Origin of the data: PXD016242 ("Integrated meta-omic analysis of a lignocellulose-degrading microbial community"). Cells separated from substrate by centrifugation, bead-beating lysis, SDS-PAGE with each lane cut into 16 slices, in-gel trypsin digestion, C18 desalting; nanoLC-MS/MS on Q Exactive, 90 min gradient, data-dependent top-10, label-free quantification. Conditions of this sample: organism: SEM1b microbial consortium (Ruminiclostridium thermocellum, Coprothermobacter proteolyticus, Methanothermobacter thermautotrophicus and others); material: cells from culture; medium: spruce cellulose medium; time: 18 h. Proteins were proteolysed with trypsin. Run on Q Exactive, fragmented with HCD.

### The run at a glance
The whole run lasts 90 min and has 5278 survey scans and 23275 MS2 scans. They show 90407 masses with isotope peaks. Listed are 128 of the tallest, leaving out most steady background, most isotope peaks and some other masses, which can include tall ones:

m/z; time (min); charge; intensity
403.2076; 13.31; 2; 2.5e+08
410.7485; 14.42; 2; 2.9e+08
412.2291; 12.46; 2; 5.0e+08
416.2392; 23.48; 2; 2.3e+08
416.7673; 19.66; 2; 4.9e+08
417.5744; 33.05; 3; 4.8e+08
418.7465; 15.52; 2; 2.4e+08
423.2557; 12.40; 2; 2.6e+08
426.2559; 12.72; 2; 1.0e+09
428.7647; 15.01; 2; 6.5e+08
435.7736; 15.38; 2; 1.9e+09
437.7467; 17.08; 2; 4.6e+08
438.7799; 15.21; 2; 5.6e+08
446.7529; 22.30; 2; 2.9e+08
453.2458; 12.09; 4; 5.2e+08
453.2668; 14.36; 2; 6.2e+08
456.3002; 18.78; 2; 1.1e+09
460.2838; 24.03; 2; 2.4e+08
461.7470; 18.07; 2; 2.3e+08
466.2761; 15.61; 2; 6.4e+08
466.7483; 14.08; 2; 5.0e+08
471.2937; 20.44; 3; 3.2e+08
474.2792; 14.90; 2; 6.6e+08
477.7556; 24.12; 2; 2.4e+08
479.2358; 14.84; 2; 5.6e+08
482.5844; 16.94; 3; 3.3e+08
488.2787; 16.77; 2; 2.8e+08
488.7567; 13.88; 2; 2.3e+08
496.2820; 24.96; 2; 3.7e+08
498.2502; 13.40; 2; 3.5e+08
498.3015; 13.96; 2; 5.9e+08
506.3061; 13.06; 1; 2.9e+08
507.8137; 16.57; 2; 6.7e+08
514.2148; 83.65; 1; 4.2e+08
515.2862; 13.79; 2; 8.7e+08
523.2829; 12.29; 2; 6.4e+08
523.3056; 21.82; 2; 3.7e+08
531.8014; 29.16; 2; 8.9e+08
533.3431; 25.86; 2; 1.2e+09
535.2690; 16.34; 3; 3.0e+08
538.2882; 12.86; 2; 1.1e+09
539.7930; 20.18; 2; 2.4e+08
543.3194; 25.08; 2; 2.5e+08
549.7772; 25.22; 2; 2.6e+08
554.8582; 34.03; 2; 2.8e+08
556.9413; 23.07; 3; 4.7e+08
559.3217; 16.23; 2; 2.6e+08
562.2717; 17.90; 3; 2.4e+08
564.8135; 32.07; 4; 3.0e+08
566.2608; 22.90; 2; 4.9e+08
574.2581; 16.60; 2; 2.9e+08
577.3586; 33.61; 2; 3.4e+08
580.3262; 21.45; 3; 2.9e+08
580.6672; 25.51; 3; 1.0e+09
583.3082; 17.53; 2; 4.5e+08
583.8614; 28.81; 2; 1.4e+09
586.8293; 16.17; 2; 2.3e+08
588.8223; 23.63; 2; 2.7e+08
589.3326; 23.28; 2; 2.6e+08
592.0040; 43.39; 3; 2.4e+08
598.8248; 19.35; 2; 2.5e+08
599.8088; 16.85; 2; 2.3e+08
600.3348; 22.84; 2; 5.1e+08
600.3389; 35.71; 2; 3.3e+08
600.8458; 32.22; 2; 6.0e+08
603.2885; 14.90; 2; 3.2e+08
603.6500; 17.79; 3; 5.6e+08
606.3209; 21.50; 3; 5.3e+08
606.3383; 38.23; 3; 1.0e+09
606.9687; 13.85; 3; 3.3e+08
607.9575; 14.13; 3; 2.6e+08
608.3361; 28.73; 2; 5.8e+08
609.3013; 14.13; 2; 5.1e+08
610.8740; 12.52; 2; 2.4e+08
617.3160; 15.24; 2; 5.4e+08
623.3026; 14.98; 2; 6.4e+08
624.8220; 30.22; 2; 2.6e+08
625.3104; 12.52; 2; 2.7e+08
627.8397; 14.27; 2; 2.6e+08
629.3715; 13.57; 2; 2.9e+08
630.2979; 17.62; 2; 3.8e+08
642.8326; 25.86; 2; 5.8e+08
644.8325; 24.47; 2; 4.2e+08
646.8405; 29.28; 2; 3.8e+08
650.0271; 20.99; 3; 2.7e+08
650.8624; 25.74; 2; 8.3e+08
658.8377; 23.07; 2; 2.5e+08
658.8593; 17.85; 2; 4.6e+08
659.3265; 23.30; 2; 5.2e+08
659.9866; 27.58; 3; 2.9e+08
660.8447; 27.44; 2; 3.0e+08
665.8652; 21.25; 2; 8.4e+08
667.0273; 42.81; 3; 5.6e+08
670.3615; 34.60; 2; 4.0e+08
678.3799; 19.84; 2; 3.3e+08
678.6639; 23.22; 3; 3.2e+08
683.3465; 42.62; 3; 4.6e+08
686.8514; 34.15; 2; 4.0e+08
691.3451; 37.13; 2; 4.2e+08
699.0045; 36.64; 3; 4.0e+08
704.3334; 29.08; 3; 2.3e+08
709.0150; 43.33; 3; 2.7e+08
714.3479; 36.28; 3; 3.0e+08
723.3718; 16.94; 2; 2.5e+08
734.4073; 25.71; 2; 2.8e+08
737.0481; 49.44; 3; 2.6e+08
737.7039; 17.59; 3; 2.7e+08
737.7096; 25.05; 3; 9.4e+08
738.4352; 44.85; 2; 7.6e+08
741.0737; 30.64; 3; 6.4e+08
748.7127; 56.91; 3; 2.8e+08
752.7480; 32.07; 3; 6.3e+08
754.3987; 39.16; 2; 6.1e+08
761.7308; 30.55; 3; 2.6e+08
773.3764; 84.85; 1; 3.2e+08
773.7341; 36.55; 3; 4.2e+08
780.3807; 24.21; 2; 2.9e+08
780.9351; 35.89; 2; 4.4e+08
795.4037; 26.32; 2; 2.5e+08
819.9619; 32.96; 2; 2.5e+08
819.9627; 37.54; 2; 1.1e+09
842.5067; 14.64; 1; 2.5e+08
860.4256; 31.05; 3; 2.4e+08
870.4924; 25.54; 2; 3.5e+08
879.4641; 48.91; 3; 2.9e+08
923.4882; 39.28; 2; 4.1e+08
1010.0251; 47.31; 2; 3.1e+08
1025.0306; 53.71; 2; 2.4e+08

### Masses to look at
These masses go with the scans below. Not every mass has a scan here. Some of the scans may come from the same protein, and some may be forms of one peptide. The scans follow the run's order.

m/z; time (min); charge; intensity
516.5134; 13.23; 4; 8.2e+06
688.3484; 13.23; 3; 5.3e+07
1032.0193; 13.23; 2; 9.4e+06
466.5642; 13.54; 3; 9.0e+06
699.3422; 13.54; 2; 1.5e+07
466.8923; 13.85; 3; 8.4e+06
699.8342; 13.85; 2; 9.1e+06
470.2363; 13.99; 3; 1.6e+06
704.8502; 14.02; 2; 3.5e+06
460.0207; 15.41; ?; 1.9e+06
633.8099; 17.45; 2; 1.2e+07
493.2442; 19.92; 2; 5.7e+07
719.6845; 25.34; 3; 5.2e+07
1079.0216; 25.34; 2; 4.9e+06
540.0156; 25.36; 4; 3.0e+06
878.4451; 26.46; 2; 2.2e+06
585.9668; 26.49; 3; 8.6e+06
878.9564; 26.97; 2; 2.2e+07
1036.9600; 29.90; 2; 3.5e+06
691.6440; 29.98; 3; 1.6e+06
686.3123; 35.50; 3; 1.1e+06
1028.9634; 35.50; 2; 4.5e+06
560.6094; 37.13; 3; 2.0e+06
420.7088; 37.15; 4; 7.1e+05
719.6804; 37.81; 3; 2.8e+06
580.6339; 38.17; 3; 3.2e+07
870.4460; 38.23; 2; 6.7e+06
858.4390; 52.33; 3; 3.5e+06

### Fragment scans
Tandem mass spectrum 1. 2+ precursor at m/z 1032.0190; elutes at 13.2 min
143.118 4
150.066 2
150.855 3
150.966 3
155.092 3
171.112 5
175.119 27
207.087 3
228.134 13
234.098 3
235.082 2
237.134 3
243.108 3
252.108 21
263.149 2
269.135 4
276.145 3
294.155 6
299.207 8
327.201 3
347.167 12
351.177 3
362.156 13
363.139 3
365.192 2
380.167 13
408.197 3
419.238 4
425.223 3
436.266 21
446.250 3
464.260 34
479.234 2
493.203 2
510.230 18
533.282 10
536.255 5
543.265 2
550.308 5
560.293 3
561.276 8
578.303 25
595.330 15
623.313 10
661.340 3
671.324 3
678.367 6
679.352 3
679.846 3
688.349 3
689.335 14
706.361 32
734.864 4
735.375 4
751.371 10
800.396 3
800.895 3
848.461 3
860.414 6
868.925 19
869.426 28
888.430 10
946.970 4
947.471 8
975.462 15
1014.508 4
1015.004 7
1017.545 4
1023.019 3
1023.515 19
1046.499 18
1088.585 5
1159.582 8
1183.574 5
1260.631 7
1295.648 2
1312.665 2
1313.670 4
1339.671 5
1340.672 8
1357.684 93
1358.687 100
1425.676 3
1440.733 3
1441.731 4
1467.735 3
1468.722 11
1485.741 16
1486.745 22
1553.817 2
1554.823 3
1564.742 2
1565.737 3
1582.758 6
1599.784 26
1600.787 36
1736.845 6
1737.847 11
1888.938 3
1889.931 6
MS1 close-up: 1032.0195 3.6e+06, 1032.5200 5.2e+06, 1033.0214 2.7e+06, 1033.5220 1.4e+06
Candidates:
1. GLGVHNQPTLASHQIYGDR, 0.90
From: Coenzyme F420 hydrogenase subunit alpha (frhA, P19496, Methanothermobacter thermautotrophicus)
Labelled peaks:
143.118 → a2
171.112 → b2
175.119 → y1
228.134 → b3
237.134 → int VH
243.108 → int NQ
252.108 → int HN
294.155 → int GVH
299.207 → a4
327.201 → b4
347.167 → y3
351.177 → int VHN
380.167 → int HNQ
408.197 → int GVHN
436.266 → a5
446.250 → b5-18
464.260 → b5
479.234 → int VHNQ
493.203 → y4-17
510.230 → y4
550.308 → a6
560.293 → b6-18
561.276 → b6-17
578.303 → b6
623.313 → y5
678.367 → a7
679.352 → y12^2
688.349 → b7-18
689.335 → b7-17
706.361 → b7
734.864 → y13-17^2
751.371 → y6
800.396 → y14^2
800.895 → y14^2 iso1
860.414 → y15-17^2
868.925 → y15^2
869.426 → y15^2 iso1
888.430 → y7
946.970 → y17^2
947.471 → y17^2 iso1
975.462 → y8
1017.545 → b10
1023.019 → parent-18^2
1023.515 → parent-17^2
1046.499 → y9
1088.585 → b11
1159.582 → y10
1260.631 → y11
1295.648 → b13-17
1312.665 → b13
1339.671 → y12-18
1340.672 → y12-18 iso1
1357.684 → y12
1358.687 → y12 iso1
1440.733 → b14
1441.731 → b14 iso1
1467.735 → y13-18
1468.722 → y13-17
1485.741 → y13
1486.745 → y13 iso1
1553.817 → b15
1554.823 → b15 iso1
1582.758 → y14-17
1599.784 → y14
1600.787 → y14 iso1
1736.845 → y15
1737.847 → y15 iso1
1888.938 → b18
1889.931 → b18 iso1

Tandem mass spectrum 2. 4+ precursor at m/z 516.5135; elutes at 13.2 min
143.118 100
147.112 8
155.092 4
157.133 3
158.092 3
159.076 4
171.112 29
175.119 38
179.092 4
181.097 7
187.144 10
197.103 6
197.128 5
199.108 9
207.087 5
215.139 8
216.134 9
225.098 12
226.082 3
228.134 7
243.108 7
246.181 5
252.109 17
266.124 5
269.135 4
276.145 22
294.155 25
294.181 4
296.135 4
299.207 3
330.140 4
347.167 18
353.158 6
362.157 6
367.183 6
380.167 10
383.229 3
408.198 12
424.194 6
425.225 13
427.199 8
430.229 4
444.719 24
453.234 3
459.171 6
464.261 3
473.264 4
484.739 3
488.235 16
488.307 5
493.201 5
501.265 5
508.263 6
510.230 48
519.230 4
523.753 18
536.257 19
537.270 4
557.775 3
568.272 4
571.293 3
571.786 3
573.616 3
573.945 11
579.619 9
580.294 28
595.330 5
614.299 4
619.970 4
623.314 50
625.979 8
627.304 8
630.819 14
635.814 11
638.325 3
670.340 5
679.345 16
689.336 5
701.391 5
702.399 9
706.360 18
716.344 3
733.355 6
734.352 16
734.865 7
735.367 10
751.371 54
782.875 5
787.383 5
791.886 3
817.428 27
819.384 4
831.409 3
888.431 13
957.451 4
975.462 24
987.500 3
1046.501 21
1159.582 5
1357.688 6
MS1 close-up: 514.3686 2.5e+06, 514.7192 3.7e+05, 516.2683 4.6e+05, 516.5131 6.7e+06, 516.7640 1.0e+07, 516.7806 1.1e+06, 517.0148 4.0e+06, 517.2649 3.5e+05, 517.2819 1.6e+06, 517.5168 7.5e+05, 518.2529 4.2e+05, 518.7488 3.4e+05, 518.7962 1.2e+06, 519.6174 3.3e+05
The same neutral mass as scan 1, in a different charge state and at about the same time. Recurring here: that scan's y5, y6, y7, y8, y9, y10, y12 and y12^2.
Candidates:
1. GLGVHNQPTLASHQIYGDR, 0.99
From: Coenzyme F420 hydrogenase subunit alpha (frhA, P19496, Methanothermobacter thermautotrophicus)
Labelled peaks:
143.118 → a2
158.092 → y1-17
159.076 → int AS
171.112 → b2
175.119 → y1
181.097 → int PT-18
187.144 → int TL-28
197.103 → int SH-28
197.128 → int TL-18
199.108 → int PT
207.087 → int SH-18
215.139 → int TL
225.098 → int SH
228.134 → b3
243.108 → int NQ
252.109 → int HN
266.124 → int HQ
294.155 → int GVH
296.135 → int ASH
330.140 → y3-17
347.167 → y3
353.158 → int SHQ
367.183 → y6-18^2
380.167 → int HNQ
383.229 → int PTLA
408.198 → int GVHN
424.194 → int ASHQ
444.719 → y7^2
453.234 → y12^3
464.261 → b5
488.235 → y8^2
493.201 → y4-17
510.230 → y4
523.753 → y9^2
571.293 → y10-18^2
571.786 → y10-17^2
579.619 → y15^3
580.294 → y10^2
623.314 → y5
630.819 → y11^2
670.340 → y12-18^2
679.345 → y12^2
689.336 → b7-17
706.360 → b7
733.355 → y6-18
734.352 → y6-17
734.865 → y13-17^2
735.367 → y13-17^2 iso1
751.371 → y6
791.886 → y14-17^2
888.431 → y7
957.451 → y8-18
975.462 → y8
1046.501 → y9
1159.582 → y10
1357.688 → y12

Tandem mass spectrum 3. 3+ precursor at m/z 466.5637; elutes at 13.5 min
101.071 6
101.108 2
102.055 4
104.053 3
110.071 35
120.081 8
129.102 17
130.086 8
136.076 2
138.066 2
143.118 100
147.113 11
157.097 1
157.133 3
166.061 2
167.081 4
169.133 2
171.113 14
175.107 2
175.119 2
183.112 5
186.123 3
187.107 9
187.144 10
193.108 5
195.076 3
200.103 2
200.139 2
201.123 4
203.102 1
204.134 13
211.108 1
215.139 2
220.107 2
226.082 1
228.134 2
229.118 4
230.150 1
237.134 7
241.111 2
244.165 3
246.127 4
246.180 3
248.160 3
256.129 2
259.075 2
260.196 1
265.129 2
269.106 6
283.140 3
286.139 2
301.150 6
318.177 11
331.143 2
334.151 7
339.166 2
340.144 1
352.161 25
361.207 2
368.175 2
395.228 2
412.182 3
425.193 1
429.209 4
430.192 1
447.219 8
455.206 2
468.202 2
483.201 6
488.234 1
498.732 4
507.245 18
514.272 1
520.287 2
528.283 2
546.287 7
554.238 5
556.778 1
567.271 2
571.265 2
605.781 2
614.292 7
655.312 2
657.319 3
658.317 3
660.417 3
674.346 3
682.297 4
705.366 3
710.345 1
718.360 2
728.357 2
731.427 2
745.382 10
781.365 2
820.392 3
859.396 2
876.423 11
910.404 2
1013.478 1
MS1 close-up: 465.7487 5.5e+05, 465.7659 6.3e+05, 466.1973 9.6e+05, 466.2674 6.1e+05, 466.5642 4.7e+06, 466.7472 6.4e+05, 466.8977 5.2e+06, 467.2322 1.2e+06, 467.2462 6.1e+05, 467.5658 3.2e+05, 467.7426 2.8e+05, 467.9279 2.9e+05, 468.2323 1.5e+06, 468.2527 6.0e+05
Candidates:
1. GLDVHMAQVENGK, 0.90
From: Coenzyme F420 hydrogenase subunit alpha (frhA, P19496, Methanothermobacter thermautotrophicus)
Labelled peaks:
101.071 → imm Q
101.108 → imm K
102.055 → imm E
104.053 → imm M
110.071 → imm H
129.102 → y1-18
130.086 → y1-17
143.118 → a2
147.113 → y1
171.113 → b2
186.123 → y2-18
187.107 → y2-17
200.103 → int AQ
200.139 → int QV-28
201.123 → int LD-28
204.134 → y2
228.134 → int QV
229.118 → int LD
237.134 → int VH
241.111 → int HM-28
269.106 → int HM
286.139 → b3
301.150 → y3-17
318.177 → y3
331.143 → int MAQ
340.144 → int HMA
352.161 → int DVH
368.175 → int VHM
429.209 → y4-18
430.192 → y4-17
447.219 → y4
468.202 → int HMAQ
483.201 → int DVHM
498.732 → y9-17^2
507.245 → y9^2
546.287 → y5
556.778 → y10^2
605.781 → y11-17^2
614.292 → y11^2
657.319 → y6-17
674.346 → y6
728.357 → y7-17
745.382 → y7
859.396 → y8-17
876.423 → y8
1013.478 → y9

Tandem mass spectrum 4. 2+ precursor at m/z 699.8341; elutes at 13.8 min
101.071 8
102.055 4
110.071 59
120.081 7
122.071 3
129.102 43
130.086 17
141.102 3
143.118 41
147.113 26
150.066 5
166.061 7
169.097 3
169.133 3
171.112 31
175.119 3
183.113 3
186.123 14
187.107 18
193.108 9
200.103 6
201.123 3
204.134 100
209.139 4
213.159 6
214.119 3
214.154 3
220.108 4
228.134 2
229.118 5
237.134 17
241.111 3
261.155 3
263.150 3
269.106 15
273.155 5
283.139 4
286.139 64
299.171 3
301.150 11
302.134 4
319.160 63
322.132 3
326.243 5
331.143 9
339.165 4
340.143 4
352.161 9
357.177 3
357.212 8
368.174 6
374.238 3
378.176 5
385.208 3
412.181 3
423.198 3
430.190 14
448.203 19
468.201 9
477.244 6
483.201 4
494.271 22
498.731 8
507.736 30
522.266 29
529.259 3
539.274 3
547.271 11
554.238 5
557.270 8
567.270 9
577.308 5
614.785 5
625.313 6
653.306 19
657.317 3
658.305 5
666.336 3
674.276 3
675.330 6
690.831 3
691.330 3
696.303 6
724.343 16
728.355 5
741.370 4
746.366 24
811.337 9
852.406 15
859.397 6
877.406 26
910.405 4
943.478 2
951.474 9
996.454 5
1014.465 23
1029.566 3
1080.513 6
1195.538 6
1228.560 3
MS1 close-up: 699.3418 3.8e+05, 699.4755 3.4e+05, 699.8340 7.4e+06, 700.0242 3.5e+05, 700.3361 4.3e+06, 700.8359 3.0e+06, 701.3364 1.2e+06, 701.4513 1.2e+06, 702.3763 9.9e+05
Relative to scan 3, the neutral mass is about 0.98 Da heavier. Recurring here: that scan's b2, b3, y1 and y2. Moved by the same mass: scan 3's y3 to 319.160, y4 to 448.203, y5 to 547.271, y6 to 675.330, y7 to 746.366.
Candidates:
1. GLDVHMAQVEN[+0.9840]GK, 0.99
From: Coenzyme F420 hydrogenase subunit alpha (frhA, P19496, Methanothermobacter thermautotrophicus)
Labelled peaks:
101.071 → imm Q
102.055 → imm E
110.071 → imm H
129.102 → y1-18
130.086 → y1-17
143.118 → a2
147.113 → y1
171.112 → b2
186.123 → y2-18
187.107 → y2-17
200.103 → int AQ
201.123 → int LD-28
204.134 → y2
209.139 → int VH-28
228.134 → int QV
229.118 → int LD
237.134 → int VH
241.111 → int HM-28
269.106 → int HM
286.139 → b3
299.171 → int AQV
301.150 → y3-18
302.134 → y3-17
319.160 → y3
331.143 → int MAQ
339.165 → int QVE-18
340.143 → int HMA
352.161 → int DVH
357.177 → int QVE
357.212 → a4
368.174 → int VHM
385.208 → b4
430.190 → y4-18
448.203 → y4
468.201 → int HMAQ
483.201 → int DVHM
494.271 → a5
498.731 → y9-18^2
507.736 → y9^2
522.266 → b5
529.259 → y5-18
547.271 → y5
557.270 → y10^2
614.785 → y11^2
625.313 → a6
653.306 → b6
657.317 → y6-18
658.305 → y6-17
675.330 → y6
690.831 → parent-18^2
691.330 → parent-17^2
724.343 → b7
728.355 → y7-18
746.366 → y7
852.406 → b8
859.397 → y8-18
877.406 → y8
951.474 → b9
996.454 → y9-18
1014.465 → y9
1080.513 → b10
1195.538 → b11
1228.560 → y11

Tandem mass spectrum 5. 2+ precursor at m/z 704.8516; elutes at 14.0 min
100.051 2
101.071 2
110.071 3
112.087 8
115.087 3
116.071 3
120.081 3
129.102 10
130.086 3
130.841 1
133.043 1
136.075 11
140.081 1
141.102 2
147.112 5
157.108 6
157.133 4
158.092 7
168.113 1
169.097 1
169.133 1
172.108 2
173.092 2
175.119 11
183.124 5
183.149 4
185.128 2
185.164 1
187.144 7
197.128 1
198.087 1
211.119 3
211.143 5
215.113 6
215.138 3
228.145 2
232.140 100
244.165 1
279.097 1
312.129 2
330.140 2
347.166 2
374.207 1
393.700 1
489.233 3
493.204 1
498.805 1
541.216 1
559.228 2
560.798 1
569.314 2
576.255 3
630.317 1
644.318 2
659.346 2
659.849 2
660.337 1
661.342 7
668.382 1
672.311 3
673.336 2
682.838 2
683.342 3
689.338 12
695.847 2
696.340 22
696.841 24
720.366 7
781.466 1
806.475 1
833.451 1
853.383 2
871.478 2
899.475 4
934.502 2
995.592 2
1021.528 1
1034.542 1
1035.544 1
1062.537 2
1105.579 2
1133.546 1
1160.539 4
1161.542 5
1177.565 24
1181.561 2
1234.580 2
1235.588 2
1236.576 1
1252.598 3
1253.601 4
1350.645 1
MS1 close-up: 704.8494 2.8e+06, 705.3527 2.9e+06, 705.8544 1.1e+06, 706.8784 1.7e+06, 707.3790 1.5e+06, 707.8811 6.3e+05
Candidates:
1. RAC[+57.0215]STIPLYDGR, 0.99
From: Coenzyme F420 hydrogenase subunit alpha (frhA, P19496, Methanothermobacter thermautotrophicus)
Labelled peaks:
112.087 → imm R-17
133.043 → imm C(cam)
136.075 → imm Y
157.108 → y1-18
158.092 → y1-17
175.119 → y1
183.149 → int IP-28
187.144 → int TI-28
197.128 → int TI-18
211.119 → b2-17
211.143 → int IP
215.113 → y2-17
215.138 → int TI
228.145 → b2
232.140 → y2
279.097 → int YD
330.140 → y3-17
347.166 → y3
374.207 → int PLY
393.700 → b7^2
489.233 → int PLYD
493.204 → y4-17
559.228 → b5-17
576.255 → b5
661.342 → a6
672.311 → b6-17
689.338 → b6
695.847 → parent-18^2
696.340 → parent-17^2
696.841 → parent-17^2 iso1
720.366 → y6
833.451 → y7
871.478 → a8
899.475 → b8
934.502 → y8
1021.528 → y9
1034.542 → a9
1035.544 → a9 iso1
1062.537 → b9
1160.539 → b10-17
1161.542 → b10-17 iso1
1177.565 → b10
1181.561 → y10
1234.580 → b11
1235.588 → b11 iso1
1252.598 → y11
1253.601 → y11 iso1

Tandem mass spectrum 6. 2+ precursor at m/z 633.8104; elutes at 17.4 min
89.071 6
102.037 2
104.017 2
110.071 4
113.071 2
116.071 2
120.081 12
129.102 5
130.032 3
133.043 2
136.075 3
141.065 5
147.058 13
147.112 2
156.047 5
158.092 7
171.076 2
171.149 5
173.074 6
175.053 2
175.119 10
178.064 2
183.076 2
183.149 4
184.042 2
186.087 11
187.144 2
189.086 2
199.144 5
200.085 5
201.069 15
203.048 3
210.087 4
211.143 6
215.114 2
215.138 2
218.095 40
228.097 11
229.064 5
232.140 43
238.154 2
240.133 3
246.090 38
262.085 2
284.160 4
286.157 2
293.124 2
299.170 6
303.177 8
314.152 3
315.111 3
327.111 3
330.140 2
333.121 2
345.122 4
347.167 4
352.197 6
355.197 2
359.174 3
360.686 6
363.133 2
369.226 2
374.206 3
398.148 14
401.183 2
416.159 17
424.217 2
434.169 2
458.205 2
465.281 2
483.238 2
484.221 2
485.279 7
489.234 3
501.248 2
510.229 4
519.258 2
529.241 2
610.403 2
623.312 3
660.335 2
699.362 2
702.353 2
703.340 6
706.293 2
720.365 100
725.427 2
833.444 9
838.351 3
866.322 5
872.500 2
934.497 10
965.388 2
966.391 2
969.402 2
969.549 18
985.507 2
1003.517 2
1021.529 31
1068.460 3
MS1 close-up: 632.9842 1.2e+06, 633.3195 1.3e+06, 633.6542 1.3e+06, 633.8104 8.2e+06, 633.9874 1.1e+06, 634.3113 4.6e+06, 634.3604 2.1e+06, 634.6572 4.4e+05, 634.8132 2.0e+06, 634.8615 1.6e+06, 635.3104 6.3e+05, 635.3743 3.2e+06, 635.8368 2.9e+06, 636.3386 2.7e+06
Against scan 5, this peptide measures about 142.08 Da lighter. Shared peaks include scan 5's y1, y2, y3, y6, y7, y8 and y9. Moved by the same mass: that scan's b5 to 434.169 (b4 here).
Candidates:
1. AC[+71.0371]STIPLYDGR, 0.75
2. other, 0.25
From: Coenzyme F420 hydrogenase subunit alpha (frhA, P19496, Methanothermobacter thermautotrophicus), if the peptide is right
Labelled peaks:
136.075 → imm Y
158.092 → y1-17
171.076 → int ST-18
175.119 → y1
183.149 → int IP-28
187.144 → int TI-28
189.086 → int ST
211.143 → int IP
215.114 → y2-17
215.138 → int TI
218.095 → a2
232.140 → y2
246.090 → b2
262.085 → int C[+71.0371]S
315.111 → b3-18
330.140 → y3-17
333.121 → b3
345.122 → int C[+71.0371]ST-18
347.167 → y3
360.686 → y6^2
363.133 → int C[+71.0371]ST
374.206 → int PLY
416.159 → b4-18
434.169 → b4
489.234 → int PLYD
510.229 → y4
529.241 → b5-18
623.312 → y5
702.353 → y6-18
703.340 → y6-17
720.365 → y6
833.444 → y7
934.497 → y8
1003.517 → y9-18
1021.529 → y9

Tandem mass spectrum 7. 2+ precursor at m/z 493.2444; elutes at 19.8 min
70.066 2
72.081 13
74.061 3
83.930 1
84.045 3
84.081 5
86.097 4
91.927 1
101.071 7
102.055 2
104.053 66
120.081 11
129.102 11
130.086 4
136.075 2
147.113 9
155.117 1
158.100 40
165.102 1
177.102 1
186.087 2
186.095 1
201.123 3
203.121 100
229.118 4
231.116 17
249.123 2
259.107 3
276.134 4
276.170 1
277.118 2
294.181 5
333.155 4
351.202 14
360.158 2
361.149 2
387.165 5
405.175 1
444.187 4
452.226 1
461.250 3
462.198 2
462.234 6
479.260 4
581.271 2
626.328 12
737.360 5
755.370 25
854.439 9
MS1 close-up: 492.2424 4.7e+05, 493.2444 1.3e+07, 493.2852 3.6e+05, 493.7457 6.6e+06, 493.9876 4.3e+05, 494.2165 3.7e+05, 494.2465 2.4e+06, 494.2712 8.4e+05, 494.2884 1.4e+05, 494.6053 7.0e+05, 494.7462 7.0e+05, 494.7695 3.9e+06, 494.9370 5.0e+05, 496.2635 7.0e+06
Candidates:
1. MVEFQGFK, 0.99
From: Coenzyme F420 hydrogenase subunit alpha (frhA, P19496, Methanothermobacter thermautotrophicus)
Labelled peaks:
72.081 → imm V
84.045 → imm E-18
84.081 → imm K-17
101.071 → imm Q
102.055 → imm E
104.053 → imm M
120.081 → imm F
129.102 → y1-18
130.086 → y1-17
147.113 → y1
186.087 → int QG
201.123 → int VE-28
203.121 → a2
229.118 → int VE
231.116 → b2
249.123 → int EF-28
259.107 → int EF-18
276.134 → int FQ
276.170 → y2-18
277.118 → int EF
294.181 → y2
333.155 → int FQG
351.202 → y3
360.158 → b3
387.165 → int EFQ-18
405.175 → int EFQ
461.250 → y4-18
462.198 → int EFQG
462.234 → y4-17
479.260 → y4
626.328 → y5
737.360 → y6-18
755.370 → y6
854.439 → y7

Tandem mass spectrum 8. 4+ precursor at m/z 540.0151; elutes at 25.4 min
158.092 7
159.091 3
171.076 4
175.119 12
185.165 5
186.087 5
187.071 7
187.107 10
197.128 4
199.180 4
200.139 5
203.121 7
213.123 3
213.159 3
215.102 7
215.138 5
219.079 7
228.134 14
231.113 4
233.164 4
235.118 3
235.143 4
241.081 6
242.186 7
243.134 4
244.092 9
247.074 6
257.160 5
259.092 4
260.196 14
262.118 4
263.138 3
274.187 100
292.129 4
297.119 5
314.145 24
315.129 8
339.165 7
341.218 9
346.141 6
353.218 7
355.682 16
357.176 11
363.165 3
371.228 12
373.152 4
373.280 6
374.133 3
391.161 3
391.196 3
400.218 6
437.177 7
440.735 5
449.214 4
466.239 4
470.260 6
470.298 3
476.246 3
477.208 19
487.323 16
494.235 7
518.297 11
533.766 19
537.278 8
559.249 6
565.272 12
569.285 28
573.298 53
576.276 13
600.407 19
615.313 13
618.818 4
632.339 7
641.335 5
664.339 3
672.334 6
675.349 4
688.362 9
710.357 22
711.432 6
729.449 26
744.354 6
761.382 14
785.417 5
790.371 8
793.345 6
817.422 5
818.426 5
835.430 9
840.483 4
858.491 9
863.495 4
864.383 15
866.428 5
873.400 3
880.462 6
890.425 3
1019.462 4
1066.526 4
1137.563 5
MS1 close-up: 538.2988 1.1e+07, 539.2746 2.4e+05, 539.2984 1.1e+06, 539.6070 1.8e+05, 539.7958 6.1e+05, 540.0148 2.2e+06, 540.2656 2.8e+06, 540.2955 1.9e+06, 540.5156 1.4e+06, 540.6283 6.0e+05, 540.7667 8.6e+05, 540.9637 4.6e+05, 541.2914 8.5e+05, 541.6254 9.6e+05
Candidates:
1. NAQYVVDMVAGEGIHPSDVR, 0.99
From: Coenzyme F420 hydrogenase subunit alpha (frhA, P19496, Methanothermobacter thermautotrophicus)
Labelled peaks:
158.092 → a2
175.119 → y1
186.087 → b2
187.071 → int GE
187.107 → int VD-28
215.102 → int VD
219.079 → int DM-28
228.134 → int VAG
235.118 → int HP
235.143 → int YV-28
244.092 → int GEG
247.074 → int DM
257.160 → y2-17
263.138 → int YV
274.187 → y2
292.129 → int QY
297.119 → b3-17
314.145 → b3
315.129 → int AGEG
346.141 → int VDM
355.682 → y6^2
357.176 → int VAGE
363.165 → int AQY
391.196 → int QYV
437.177 → int HPSD
440.735 → y8^2
449.214 → a4
476.246 → y4
477.208 → b4
533.766 → y10^2
559.249 → b5-17
569.285 → y11^2
573.298 → y5
576.276 → b5
618.818 → y12^2
675.349 → b6
710.357 → y6
790.371 → b7
880.462 → y8
1066.526 → y10
1137.563 → y11

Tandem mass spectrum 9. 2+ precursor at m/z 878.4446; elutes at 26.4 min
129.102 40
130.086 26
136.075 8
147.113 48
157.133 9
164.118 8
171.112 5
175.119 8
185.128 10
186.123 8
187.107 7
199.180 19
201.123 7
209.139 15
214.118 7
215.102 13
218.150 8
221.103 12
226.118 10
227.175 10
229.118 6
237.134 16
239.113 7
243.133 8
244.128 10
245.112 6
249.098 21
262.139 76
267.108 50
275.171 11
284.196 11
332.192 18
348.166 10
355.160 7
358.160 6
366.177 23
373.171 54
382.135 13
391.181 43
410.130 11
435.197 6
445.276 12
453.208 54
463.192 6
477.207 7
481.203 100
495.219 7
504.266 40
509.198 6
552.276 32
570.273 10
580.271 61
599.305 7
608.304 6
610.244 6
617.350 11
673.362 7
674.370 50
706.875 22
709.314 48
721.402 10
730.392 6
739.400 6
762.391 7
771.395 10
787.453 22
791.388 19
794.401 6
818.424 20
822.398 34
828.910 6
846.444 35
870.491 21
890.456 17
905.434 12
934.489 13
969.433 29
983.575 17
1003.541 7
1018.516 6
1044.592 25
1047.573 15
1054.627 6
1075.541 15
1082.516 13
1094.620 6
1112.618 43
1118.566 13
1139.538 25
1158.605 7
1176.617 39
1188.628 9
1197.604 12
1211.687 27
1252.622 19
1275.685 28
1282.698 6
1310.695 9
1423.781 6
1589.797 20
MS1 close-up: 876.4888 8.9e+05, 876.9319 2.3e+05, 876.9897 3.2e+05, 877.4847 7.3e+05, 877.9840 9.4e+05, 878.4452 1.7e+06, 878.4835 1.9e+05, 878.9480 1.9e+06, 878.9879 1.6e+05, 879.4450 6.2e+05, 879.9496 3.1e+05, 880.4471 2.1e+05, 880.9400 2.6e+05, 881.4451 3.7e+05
Candidates:
1. VDEHVELM[+15.9949]IGLIEDK, 0.99
From: Coenzyme F420 hydrogenase subunit alpha (frhA, P19496, Methanothermobacter thermautotrophicus)
Labelled peaks:
129.102 → y1-18
130.086 → y1-17
147.113 → y1
171.112 → int IG
187.107 → a2
199.180 → int LI-28
201.123 → int VE-28
209.139 → int HV-28
215.102 → b2
227.175 → int LI
229.118 → int VE
237.134 → int HV
239.113 → int EH-28
243.133 → int EL
244.128 → y2-18
245.112 → y2-17
249.098 → int EH-18
262.139 → y2
267.108 → int EH
284.196 → int IGL
348.166 → int EHV-18
358.160 → int IED
366.177 → int EHV
373.171 → y3-18
382.135 → int DEH
391.181 → y3
453.208 → a4
463.192 → b4-18
481.203 → b4
495.219 → int EHVE
504.266 → y4
552.276 → a5
570.273 → b10^2
580.271 → b5
617.350 → y5
674.370 → y6
706.875 → y12^2
709.314 → b6
739.400 → y13-64^2
762.391 → y13-18^2
771.395 → y13^2
787.453 → y7
794.401 → a7
822.398 → b7
828.910 → y14^2
846.444 → parent-64^2
870.491 → y8-64
905.434 → b8-64
934.489 → y8
969.433 → b8
983.575 → y9-64
1018.516 → b9-64
1047.573 → y9
1075.541 → b10-64
1082.516 → b9
1112.618 → y10-64
1139.538 → b10
1158.605 → y10-18
1176.617 → y10
1188.628 → b11-64
1211.687 → y11-64
1252.622 → b11
1275.685 → y11

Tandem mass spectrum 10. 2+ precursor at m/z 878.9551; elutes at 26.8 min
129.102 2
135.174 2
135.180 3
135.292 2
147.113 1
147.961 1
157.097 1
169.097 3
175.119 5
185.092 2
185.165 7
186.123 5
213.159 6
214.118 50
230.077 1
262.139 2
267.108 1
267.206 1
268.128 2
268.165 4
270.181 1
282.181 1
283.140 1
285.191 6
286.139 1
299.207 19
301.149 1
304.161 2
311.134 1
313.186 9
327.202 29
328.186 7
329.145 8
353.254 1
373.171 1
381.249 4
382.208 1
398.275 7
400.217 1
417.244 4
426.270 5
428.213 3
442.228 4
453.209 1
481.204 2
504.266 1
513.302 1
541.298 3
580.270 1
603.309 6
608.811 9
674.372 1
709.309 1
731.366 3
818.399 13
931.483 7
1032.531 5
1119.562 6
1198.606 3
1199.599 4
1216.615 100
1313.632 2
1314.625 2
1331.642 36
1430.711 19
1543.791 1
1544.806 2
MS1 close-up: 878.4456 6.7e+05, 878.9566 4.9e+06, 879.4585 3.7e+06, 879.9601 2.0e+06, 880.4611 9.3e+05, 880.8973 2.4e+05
Candidates:
1. VDEHVELM[+15.9949]IGLIEDK with an M+1 precursor, 0.70
2. other, 0.30
From: Coenzyme F420 hydrogenase subunit alpha (frhA, P19496, Methanothermobacter thermautotrophicus), if the peptide is right
Labelled peaks:
129.102 → y1-18
147.113 → y1
262.139 → y2
373.171 → y3-18
453.209 → a4
481.204 → b4
504.266 → y4
580.270 → b5
674.372 → y6
709.309 → b6

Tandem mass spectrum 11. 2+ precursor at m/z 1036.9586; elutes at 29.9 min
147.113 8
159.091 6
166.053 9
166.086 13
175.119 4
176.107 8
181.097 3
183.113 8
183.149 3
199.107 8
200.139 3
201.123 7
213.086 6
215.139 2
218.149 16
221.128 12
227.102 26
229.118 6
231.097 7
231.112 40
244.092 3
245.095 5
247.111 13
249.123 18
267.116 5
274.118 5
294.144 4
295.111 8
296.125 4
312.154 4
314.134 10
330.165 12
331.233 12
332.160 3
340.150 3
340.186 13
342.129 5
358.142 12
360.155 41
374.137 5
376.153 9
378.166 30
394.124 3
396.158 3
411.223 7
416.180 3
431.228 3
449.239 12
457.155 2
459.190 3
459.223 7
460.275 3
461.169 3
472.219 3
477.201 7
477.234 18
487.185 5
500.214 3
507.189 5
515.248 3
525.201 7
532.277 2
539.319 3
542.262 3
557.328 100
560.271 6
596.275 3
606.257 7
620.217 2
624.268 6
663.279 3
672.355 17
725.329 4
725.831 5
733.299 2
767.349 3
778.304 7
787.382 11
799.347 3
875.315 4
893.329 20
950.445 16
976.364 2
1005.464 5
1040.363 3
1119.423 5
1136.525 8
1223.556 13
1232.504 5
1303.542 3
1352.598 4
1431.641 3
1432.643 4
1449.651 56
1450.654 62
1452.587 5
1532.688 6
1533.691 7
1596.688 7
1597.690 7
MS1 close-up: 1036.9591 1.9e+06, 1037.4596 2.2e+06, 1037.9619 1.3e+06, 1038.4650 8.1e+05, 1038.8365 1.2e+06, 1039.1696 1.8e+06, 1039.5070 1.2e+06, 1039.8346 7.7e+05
Candidates:
1. FTEVM[+15.9949]PESWYDDPEIAK, 0.99
From: Coenzyme F420 hydrogenase subunit alpha (frhA, P19496, Methanothermobacter thermautotrophicus)
Labelled peaks:
147.113 → y1
159.091 → imm W
199.107 → int PE-28
200.139 → y2-18
201.123 → y2-17
213.086 → int DP
218.149 → y2
221.128 → a2
227.102 → int PE
229.118 → int EV
231.097 → int TE
231.112 → b2-18
245.095 → int M[+15.9949]P
247.111 → int VM[+15.9949]
249.123 → b2
274.118 → int SW
296.125 → int PES-18
312.154 → int TEV-18
314.134 → int PES
330.165 → int TEV
331.233 → y3
340.186 → int PEI
342.129 → int DPE
358.142 → int EVM[+15.9949]-18
360.155 → b3-18
374.137 → int M[+15.9949]PE
376.153 → int EVM[+15.9949]
378.166 → b3
394.124 → int YDD
411.223 → int PEIA
449.239 → a4
457.155 → int DDPE
459.223 → b4-18
460.275 → y4
461.169 → int M[+15.9949]PES
477.201 → int TEVM[+15.9949]
477.234 → b4
500.214 → int PESW
539.319 → y5-18
557.328 → y5
560.271 → b5-64
596.275 → a5
606.257 → b5-18
624.268 → b5
663.279 → int PESWY
672.355 → y6
725.329 → y12^2
725.831 → y12^2 iso1
778.304 → int PESWYD
787.382 → y7
950.445 → y8
1136.525 → y9
1223.556 → y10
1352.598 → y11
1431.641 → y12-18
1432.643 → y12-18 iso1
1449.651 → y12
1450.654 → y12 iso1
1452.587 → b12-64
1532.688 → y13-64
1533.691 → y13-64 iso1
1596.688 → y13
1597.690 → y13 iso1

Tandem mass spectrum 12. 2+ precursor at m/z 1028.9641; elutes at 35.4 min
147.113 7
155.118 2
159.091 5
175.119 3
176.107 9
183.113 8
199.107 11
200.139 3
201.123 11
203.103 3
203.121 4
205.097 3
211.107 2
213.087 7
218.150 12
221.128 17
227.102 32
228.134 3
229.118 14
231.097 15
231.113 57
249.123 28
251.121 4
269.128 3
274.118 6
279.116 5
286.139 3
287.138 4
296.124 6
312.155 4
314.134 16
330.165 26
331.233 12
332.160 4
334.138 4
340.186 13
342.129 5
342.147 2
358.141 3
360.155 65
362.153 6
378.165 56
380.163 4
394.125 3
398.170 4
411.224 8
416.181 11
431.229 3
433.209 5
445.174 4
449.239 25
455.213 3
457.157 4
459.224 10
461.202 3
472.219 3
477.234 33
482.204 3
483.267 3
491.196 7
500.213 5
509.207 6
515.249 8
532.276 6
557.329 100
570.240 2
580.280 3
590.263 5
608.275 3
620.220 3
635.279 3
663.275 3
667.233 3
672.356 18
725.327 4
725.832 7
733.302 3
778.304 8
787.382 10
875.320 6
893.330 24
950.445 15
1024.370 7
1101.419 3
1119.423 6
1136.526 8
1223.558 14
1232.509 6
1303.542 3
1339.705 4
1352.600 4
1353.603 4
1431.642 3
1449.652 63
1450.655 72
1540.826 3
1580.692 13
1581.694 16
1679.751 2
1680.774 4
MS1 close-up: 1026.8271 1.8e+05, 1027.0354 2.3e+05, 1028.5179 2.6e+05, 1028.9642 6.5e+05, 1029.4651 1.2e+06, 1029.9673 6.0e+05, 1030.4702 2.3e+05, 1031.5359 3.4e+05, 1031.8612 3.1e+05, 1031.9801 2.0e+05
Relative to scan 11, the neutral mass is about 15.99 Da lighter. Shared peaks include that scan's y6, y7, y8, y9, y10, y11, y12 and y12^2. Shifted by that mass: that scan's b5 to 608.275, y13 to 1580.692.
Candidates:
1. FTEVMPESWYDDPEIAK, 0.99
From: Coenzyme F420 hydrogenase subunit alpha (frhA, P19496, Methanothermobacter thermautotrophicus)
Labelled peaks:
147.113 → y1
159.091 → imm W
199.107 → int PE-28
200.139 → y2-18
201.123 → y2-17
203.103 → int TE-28
211.107 → int EV-18
213.087 → int DP
218.150 → y2
221.128 → a2
227.102 → int PE
229.118 → int EV
231.097 → int TE
231.113 → b2-18
249.123 → b2
274.118 → int SW
296.124 → int PES-18
312.155 → int TEV-18
314.134 → int PES
330.165 → int TEV
331.233 → y3
340.186 → int PEI
342.129 → int DPE
358.141 → int MPE
360.155 → b3-18
378.165 → b3
394.125 → int YDD
411.224 → int PEIA
445.174 → int MPES
449.239 → a4
455.213 → int DPEI
457.157 → int DDPE
459.224 → b4-18
477.234 → b4
500.213 → int PESW
557.329 → y5
580.280 → a5
590.263 → b5-18
608.275 → b5
663.275 → int PESWY
672.356 → y6
725.327 → y12^2
725.832 → y12^2 iso1
778.304 → int PESWYD
787.382 → y7
950.445 → y8
1136.526 → y9
1223.558 → y10
1352.600 → y11
1353.603 → y11 iso1
1431.642 → y12-18
1449.652 → y12
1450.655 → y12 iso1
1580.692 → y13
1581.694 → y13 iso1
1679.751 → y14

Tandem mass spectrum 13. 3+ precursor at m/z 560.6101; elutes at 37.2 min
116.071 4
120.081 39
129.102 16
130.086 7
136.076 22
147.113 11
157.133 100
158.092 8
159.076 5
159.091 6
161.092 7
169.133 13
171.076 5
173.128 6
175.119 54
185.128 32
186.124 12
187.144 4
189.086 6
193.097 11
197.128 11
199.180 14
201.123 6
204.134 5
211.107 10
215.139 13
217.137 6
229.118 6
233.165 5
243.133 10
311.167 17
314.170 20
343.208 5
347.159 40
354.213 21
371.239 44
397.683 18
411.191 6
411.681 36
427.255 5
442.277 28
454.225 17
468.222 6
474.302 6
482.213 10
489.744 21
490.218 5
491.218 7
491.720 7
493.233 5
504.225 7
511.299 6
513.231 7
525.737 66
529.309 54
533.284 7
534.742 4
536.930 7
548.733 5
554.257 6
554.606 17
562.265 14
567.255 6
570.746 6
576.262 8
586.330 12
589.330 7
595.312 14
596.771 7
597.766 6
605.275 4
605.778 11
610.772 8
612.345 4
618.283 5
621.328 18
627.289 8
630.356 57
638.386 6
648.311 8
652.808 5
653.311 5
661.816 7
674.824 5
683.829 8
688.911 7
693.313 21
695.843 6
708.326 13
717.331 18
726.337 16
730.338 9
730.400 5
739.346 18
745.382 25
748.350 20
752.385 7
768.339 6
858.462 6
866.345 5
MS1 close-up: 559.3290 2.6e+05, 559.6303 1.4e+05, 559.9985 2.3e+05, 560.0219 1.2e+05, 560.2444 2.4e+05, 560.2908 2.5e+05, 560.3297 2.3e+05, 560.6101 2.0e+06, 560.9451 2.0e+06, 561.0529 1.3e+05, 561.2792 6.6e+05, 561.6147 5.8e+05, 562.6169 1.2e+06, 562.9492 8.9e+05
Candidates:
1. AIEILDELDTSAPVR and a calcium ion in place of two protons (+37.947 Da), position not fixed by the fragments, 0.90
From: Coenzyme F420 hydrogenase subunit alpha (frhA, P19496, Methanothermobacter thermautotrophicus)
Labelled peaks:
157.133 → a2
158.092 → y1-17
159.076 → int SA
161.092 → int TS-28
169.133 → int PV-28
171.076 → int TS-18
175.119 → y1
185.128 → b2
186.124 → y3^2
189.086 → int TS
197.128 → int PV
201.123 → int LD-28
215.139 → int IE-28
229.118 → int LD
243.133 → int IE
314.170 → b3
354.213 → y3-17
371.239 → y3
427.255 → b4
442.277 → y4
511.299 → y5-18
529.309 → y5
536.930 → y14^3
554.606 → parent-18^3
570.746 → y10^2
612.345 → y6-18
618.283 → y11-18^2
627.289 → y11^2
630.356 → y6
674.824 → y12-18^2
683.829 → y12^2
693.313 → b6
739.346 → y13-18^2
745.382 → y7
748.350 → y13^2
858.462 → y8

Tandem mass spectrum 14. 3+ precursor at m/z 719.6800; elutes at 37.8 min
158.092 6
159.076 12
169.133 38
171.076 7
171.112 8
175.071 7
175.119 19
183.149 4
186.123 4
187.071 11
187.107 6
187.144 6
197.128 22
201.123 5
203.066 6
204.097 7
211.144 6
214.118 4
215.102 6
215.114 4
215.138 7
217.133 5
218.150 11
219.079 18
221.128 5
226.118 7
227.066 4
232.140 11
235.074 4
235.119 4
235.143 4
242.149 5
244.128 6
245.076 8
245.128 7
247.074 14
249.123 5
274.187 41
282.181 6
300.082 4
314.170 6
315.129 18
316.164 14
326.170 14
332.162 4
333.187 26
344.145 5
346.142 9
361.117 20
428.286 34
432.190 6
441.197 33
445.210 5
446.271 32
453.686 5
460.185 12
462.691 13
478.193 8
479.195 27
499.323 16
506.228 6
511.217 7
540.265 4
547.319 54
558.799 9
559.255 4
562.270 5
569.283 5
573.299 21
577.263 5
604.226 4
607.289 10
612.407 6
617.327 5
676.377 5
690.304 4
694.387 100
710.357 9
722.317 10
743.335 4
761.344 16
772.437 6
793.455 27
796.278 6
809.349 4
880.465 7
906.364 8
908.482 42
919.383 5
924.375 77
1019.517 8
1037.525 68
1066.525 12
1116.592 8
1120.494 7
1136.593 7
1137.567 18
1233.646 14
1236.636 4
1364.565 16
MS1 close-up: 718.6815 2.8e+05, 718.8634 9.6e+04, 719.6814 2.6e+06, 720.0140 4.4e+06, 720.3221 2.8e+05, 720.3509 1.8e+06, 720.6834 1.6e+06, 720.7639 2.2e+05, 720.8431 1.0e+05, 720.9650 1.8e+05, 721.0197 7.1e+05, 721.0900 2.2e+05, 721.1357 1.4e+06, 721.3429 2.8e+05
Same neutral mass as scan 8, at another charge, but 12 min later. Shared peaks include that scan's y1, y2, y5, y6, y8, y10, y11 and y11^2.
Candidates:
1. NAQYVVDMVAGEGIHPSDVR, 0.90
From: Coenzyme F420 hydrogenase subunit alpha (frhA, P19496, Methanothermobacter thermautotrophicus)
Labelled peaks:
158.092 → a2
175.119 → y1
274.187 → y2
460.185 → b4-17
559.255 → b5-17
569.283 → y11^2
573.299 → y5
710.357 → y6
880.465 → y8
1066.525 → y10
1137.567 → y11
1236.636 → y12

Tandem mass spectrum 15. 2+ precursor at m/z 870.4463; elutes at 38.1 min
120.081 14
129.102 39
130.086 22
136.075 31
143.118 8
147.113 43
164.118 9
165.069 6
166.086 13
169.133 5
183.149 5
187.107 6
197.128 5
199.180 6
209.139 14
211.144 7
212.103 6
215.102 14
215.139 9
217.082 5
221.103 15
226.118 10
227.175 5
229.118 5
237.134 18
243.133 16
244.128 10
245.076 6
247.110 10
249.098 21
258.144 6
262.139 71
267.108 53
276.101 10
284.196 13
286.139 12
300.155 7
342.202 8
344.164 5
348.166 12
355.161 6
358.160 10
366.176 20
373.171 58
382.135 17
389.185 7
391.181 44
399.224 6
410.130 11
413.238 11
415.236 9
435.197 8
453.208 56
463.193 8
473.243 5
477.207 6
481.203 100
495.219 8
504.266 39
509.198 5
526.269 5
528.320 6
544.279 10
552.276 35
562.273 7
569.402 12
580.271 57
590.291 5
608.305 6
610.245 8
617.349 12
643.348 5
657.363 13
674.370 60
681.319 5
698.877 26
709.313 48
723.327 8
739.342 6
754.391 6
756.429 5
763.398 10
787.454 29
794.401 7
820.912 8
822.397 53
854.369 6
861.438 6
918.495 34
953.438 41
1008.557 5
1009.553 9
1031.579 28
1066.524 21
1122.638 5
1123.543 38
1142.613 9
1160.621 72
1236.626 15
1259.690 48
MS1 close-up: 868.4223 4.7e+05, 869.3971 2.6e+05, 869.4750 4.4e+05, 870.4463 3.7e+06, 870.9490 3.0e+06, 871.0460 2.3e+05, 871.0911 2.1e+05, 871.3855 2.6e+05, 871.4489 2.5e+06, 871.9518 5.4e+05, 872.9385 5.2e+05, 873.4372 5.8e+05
Relative to scan 9, the neutral mass is about 16.00 Da lighter. The peaks in common include that scan's b7, y1, y2, y3, y4, y5, y6 and y7. Shifted by that mass, divided by the ion's charge: that scan's b8 to 953.438, b9 to 1066.524, b10 to 1123.543, b10^2 to 562.273, b11 to 1236.626.
Candidates:
1. VDEHVELMIGLIEDK, 0.99
From: Coenzyme F420 hydrogenase subunit alpha (frhA, P19496, Methanothermobacter thermautotrophicus)
Labelled peaks:
129.102 → y1-18
130.086 → y1-17
147.113 → y1
187.107 → a2
199.180 → int LI-28
209.139 → int HV-28
215.102 → b2
215.139 → int EL-28
217.082 → int DE-28
227.175 → int LI
229.118 → int VE
237.134 → int HV
243.133 → int EL
244.128 → y2-18
245.076 → int DE
249.098 → int EH-18
262.139 → y2
267.108 → int EH
284.196 → int IGL
342.202 → int VEL
348.166 → int EHV-18
358.160 → int IED
366.176 → int EHV
373.171 → y3-18
382.135 → int DEH
391.181 → y3
413.238 → int GLIE
415.236 → int LMIG
453.208 → a4
463.193 → b4-18
473.243 → int VELM
481.203 → b4
495.219 → int EHVE
504.266 → y4
552.276 → a5
562.273 → b10^2
580.271 → b5
617.349 → y5
674.370 → y6
681.319 → a6
698.877 → y12^2
709.313 → b6
754.391 → y13-18^2
763.398 → y13^2
787.454 → y7
794.401 → a7
820.912 → y14^2
822.397 → b7
861.438 → parent-18^2
918.495 → y8
953.438 → b8
1031.579 → y9
1066.524 → b9
1123.543 → b10
1142.613 → y10-18
1160.621 → y10
1236.626 → b11
1259.690 → y11

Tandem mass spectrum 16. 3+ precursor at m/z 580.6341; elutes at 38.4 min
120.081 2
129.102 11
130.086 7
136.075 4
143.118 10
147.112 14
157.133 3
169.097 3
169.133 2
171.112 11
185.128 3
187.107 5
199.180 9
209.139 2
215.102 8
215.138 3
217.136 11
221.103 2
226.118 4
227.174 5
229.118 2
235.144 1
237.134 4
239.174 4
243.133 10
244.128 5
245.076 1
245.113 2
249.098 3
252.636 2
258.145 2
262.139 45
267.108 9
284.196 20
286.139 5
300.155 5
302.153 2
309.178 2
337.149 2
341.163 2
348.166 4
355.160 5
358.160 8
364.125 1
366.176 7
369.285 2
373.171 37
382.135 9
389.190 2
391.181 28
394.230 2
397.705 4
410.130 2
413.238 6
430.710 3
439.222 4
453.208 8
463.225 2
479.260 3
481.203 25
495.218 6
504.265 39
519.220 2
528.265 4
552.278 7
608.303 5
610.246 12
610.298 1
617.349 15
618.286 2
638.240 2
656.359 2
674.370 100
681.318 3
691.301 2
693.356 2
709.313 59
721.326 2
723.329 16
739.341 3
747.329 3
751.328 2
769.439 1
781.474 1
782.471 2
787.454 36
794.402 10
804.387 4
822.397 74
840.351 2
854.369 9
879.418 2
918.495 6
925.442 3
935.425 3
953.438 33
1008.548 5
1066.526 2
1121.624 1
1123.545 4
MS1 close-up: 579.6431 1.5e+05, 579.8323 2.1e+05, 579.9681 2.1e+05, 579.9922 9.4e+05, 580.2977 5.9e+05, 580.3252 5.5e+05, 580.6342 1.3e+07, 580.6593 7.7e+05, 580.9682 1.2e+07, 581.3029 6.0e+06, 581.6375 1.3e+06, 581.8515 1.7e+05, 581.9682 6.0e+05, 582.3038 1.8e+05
Same neutral mass as scan 15, in a different charge state and at about the same time. Recurring here: that scan's y1, y2, y3, y4, y5, y6, y7 and y8.
Candidates:
1. VDEHVELMIGLIEDK, 0.99
From: Coenzyme F420 hydrogenase subunit alpha (frhA, P19496, Methanothermobacter thermautotrophicus)
Labelled peaks:
129.102 → y1-18
130.086 → y1-17
143.118 → int IG-28
147.112 → y1
171.112 → int IG
187.107 → a2
199.180 → int LI-28
209.139 → int HV-28
215.102 → b2
215.138 → int EL-28
227.174 → int LI
229.118 → int VE
237.134 → int HV
243.133 → int EL
244.128 → y2-18
245.076 → int DE
245.113 → y2-17
249.098 → int EH-18
252.636 → y4^2
262.139 → y2
267.108 → int EH
284.196 → int IGL
302.153 → int MIG
309.178 → y5^2
348.166 → int EHV-18
355.160 → b6^2
358.160 → int IED
364.125 → int DEH-18
366.176 → int EHV
373.171 → y3-18
382.135 → int DEH
391.181 → y3
394.230 → y7^2
413.238 → int GLIE
453.208 → a4
479.260 → int HVEL
481.203 → b4
495.218 → int EHVE
504.265 → y4
617.349 → y5
656.359 → y6-18
674.370 → y6
681.318 → a6
691.301 → b6-18
709.313 → b6
769.439 → y7-18
787.454 → y7
794.402 → a7
804.387 → b7-18
822.397 → b7
918.495 → y8
925.442 → a8
935.425 → b8-18
953.438 → b8
1066.526 → b9
1123.545 → b10

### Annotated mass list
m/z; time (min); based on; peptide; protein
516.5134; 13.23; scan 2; GLGVHNQPTLASHQIYGDR; frhA
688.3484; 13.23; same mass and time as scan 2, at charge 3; GLGVHNQPTLASHQIYGDR; frhA
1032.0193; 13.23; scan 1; GLGVHNQPTLASHQIYGDR; frhA
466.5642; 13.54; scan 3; GLDVHMAQVENGK; frhA
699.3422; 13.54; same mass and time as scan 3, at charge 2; GLDVHMAQVENGK; frhA
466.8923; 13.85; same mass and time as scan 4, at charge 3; GLDVHMAQVEN[+0.9840]GK; frhA
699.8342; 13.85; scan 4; GLDVHMAQVEN[+0.9840]GK; frhA
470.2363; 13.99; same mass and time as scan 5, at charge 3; RAC[+57.0215]STIPLYDGR; frhA
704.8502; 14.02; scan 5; RAC[+57.0215]STIPLYDGR; frhA
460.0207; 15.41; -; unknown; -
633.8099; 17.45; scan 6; AC[+71.0371]STIPLYDGR (uncertain); frhA, if the peptide is right
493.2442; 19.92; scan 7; MVEFQGFK; frhA
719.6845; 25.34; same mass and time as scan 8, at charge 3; NAQYVVDMVAGEGIHPSDVR; frhA
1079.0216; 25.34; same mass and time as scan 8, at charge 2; NAQYVVDMVAGEGIHPSDVR; frhA
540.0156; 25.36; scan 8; NAQYVVDMVAGEGIHPSDVR; frhA
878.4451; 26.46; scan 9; VDEHVELM[+15.9949]IGLIEDK; frhA
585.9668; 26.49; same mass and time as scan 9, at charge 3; VDEHVELM[+15.9949]IGLIEDK; frhA
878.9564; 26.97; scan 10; VDEHVELM[+15.9949]IGLIEDK with an M+1 precursor (uncertain); frhA, if the peptide is right
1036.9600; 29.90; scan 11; FTEVM[+15.9949]PESWYDDPEIAK; frhA
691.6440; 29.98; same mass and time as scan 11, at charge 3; FTEVM[+15.9949]PESWYDDPEIAK; frhA
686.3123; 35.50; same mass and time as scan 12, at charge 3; FTEVMPESWYDDPEIAK; frhA
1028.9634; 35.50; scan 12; FTEVMPESWYDDPEIAK; frhA
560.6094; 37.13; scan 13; AIEILDELDTSAPVR with a calcium ion in place of two protons (+37.947 Da) (unlocalised); frhA
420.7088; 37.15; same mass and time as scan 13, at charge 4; AIEILDELDTSAPVR, carrying a calcium ion in place of two protons (+37.947 Da) at an undetermined site; frhA
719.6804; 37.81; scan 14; NAQYVVDMVAGEGIHPSDVR; frhA
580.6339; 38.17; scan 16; VDEHVELMIGLIEDK; frhA
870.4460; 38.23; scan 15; VDEHVELMIGLIEDK; frhA
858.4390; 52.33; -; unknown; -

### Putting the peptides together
- Scans 1, 2, 3, 4, 5, 7, 8, 9, 11, 12, 13, 14, 15 and 16: 8 peptides of Coenzyme F420 hydrogenase subunit alpha (frhA, P19496, Methanothermobacter thermautotrophicus). These scans cover residues 136-155, 182-196, 201-219, 227-255, 265-272, 294-308 and 329-341 of its 405 residues. Scans 6 and 10 may belong here too.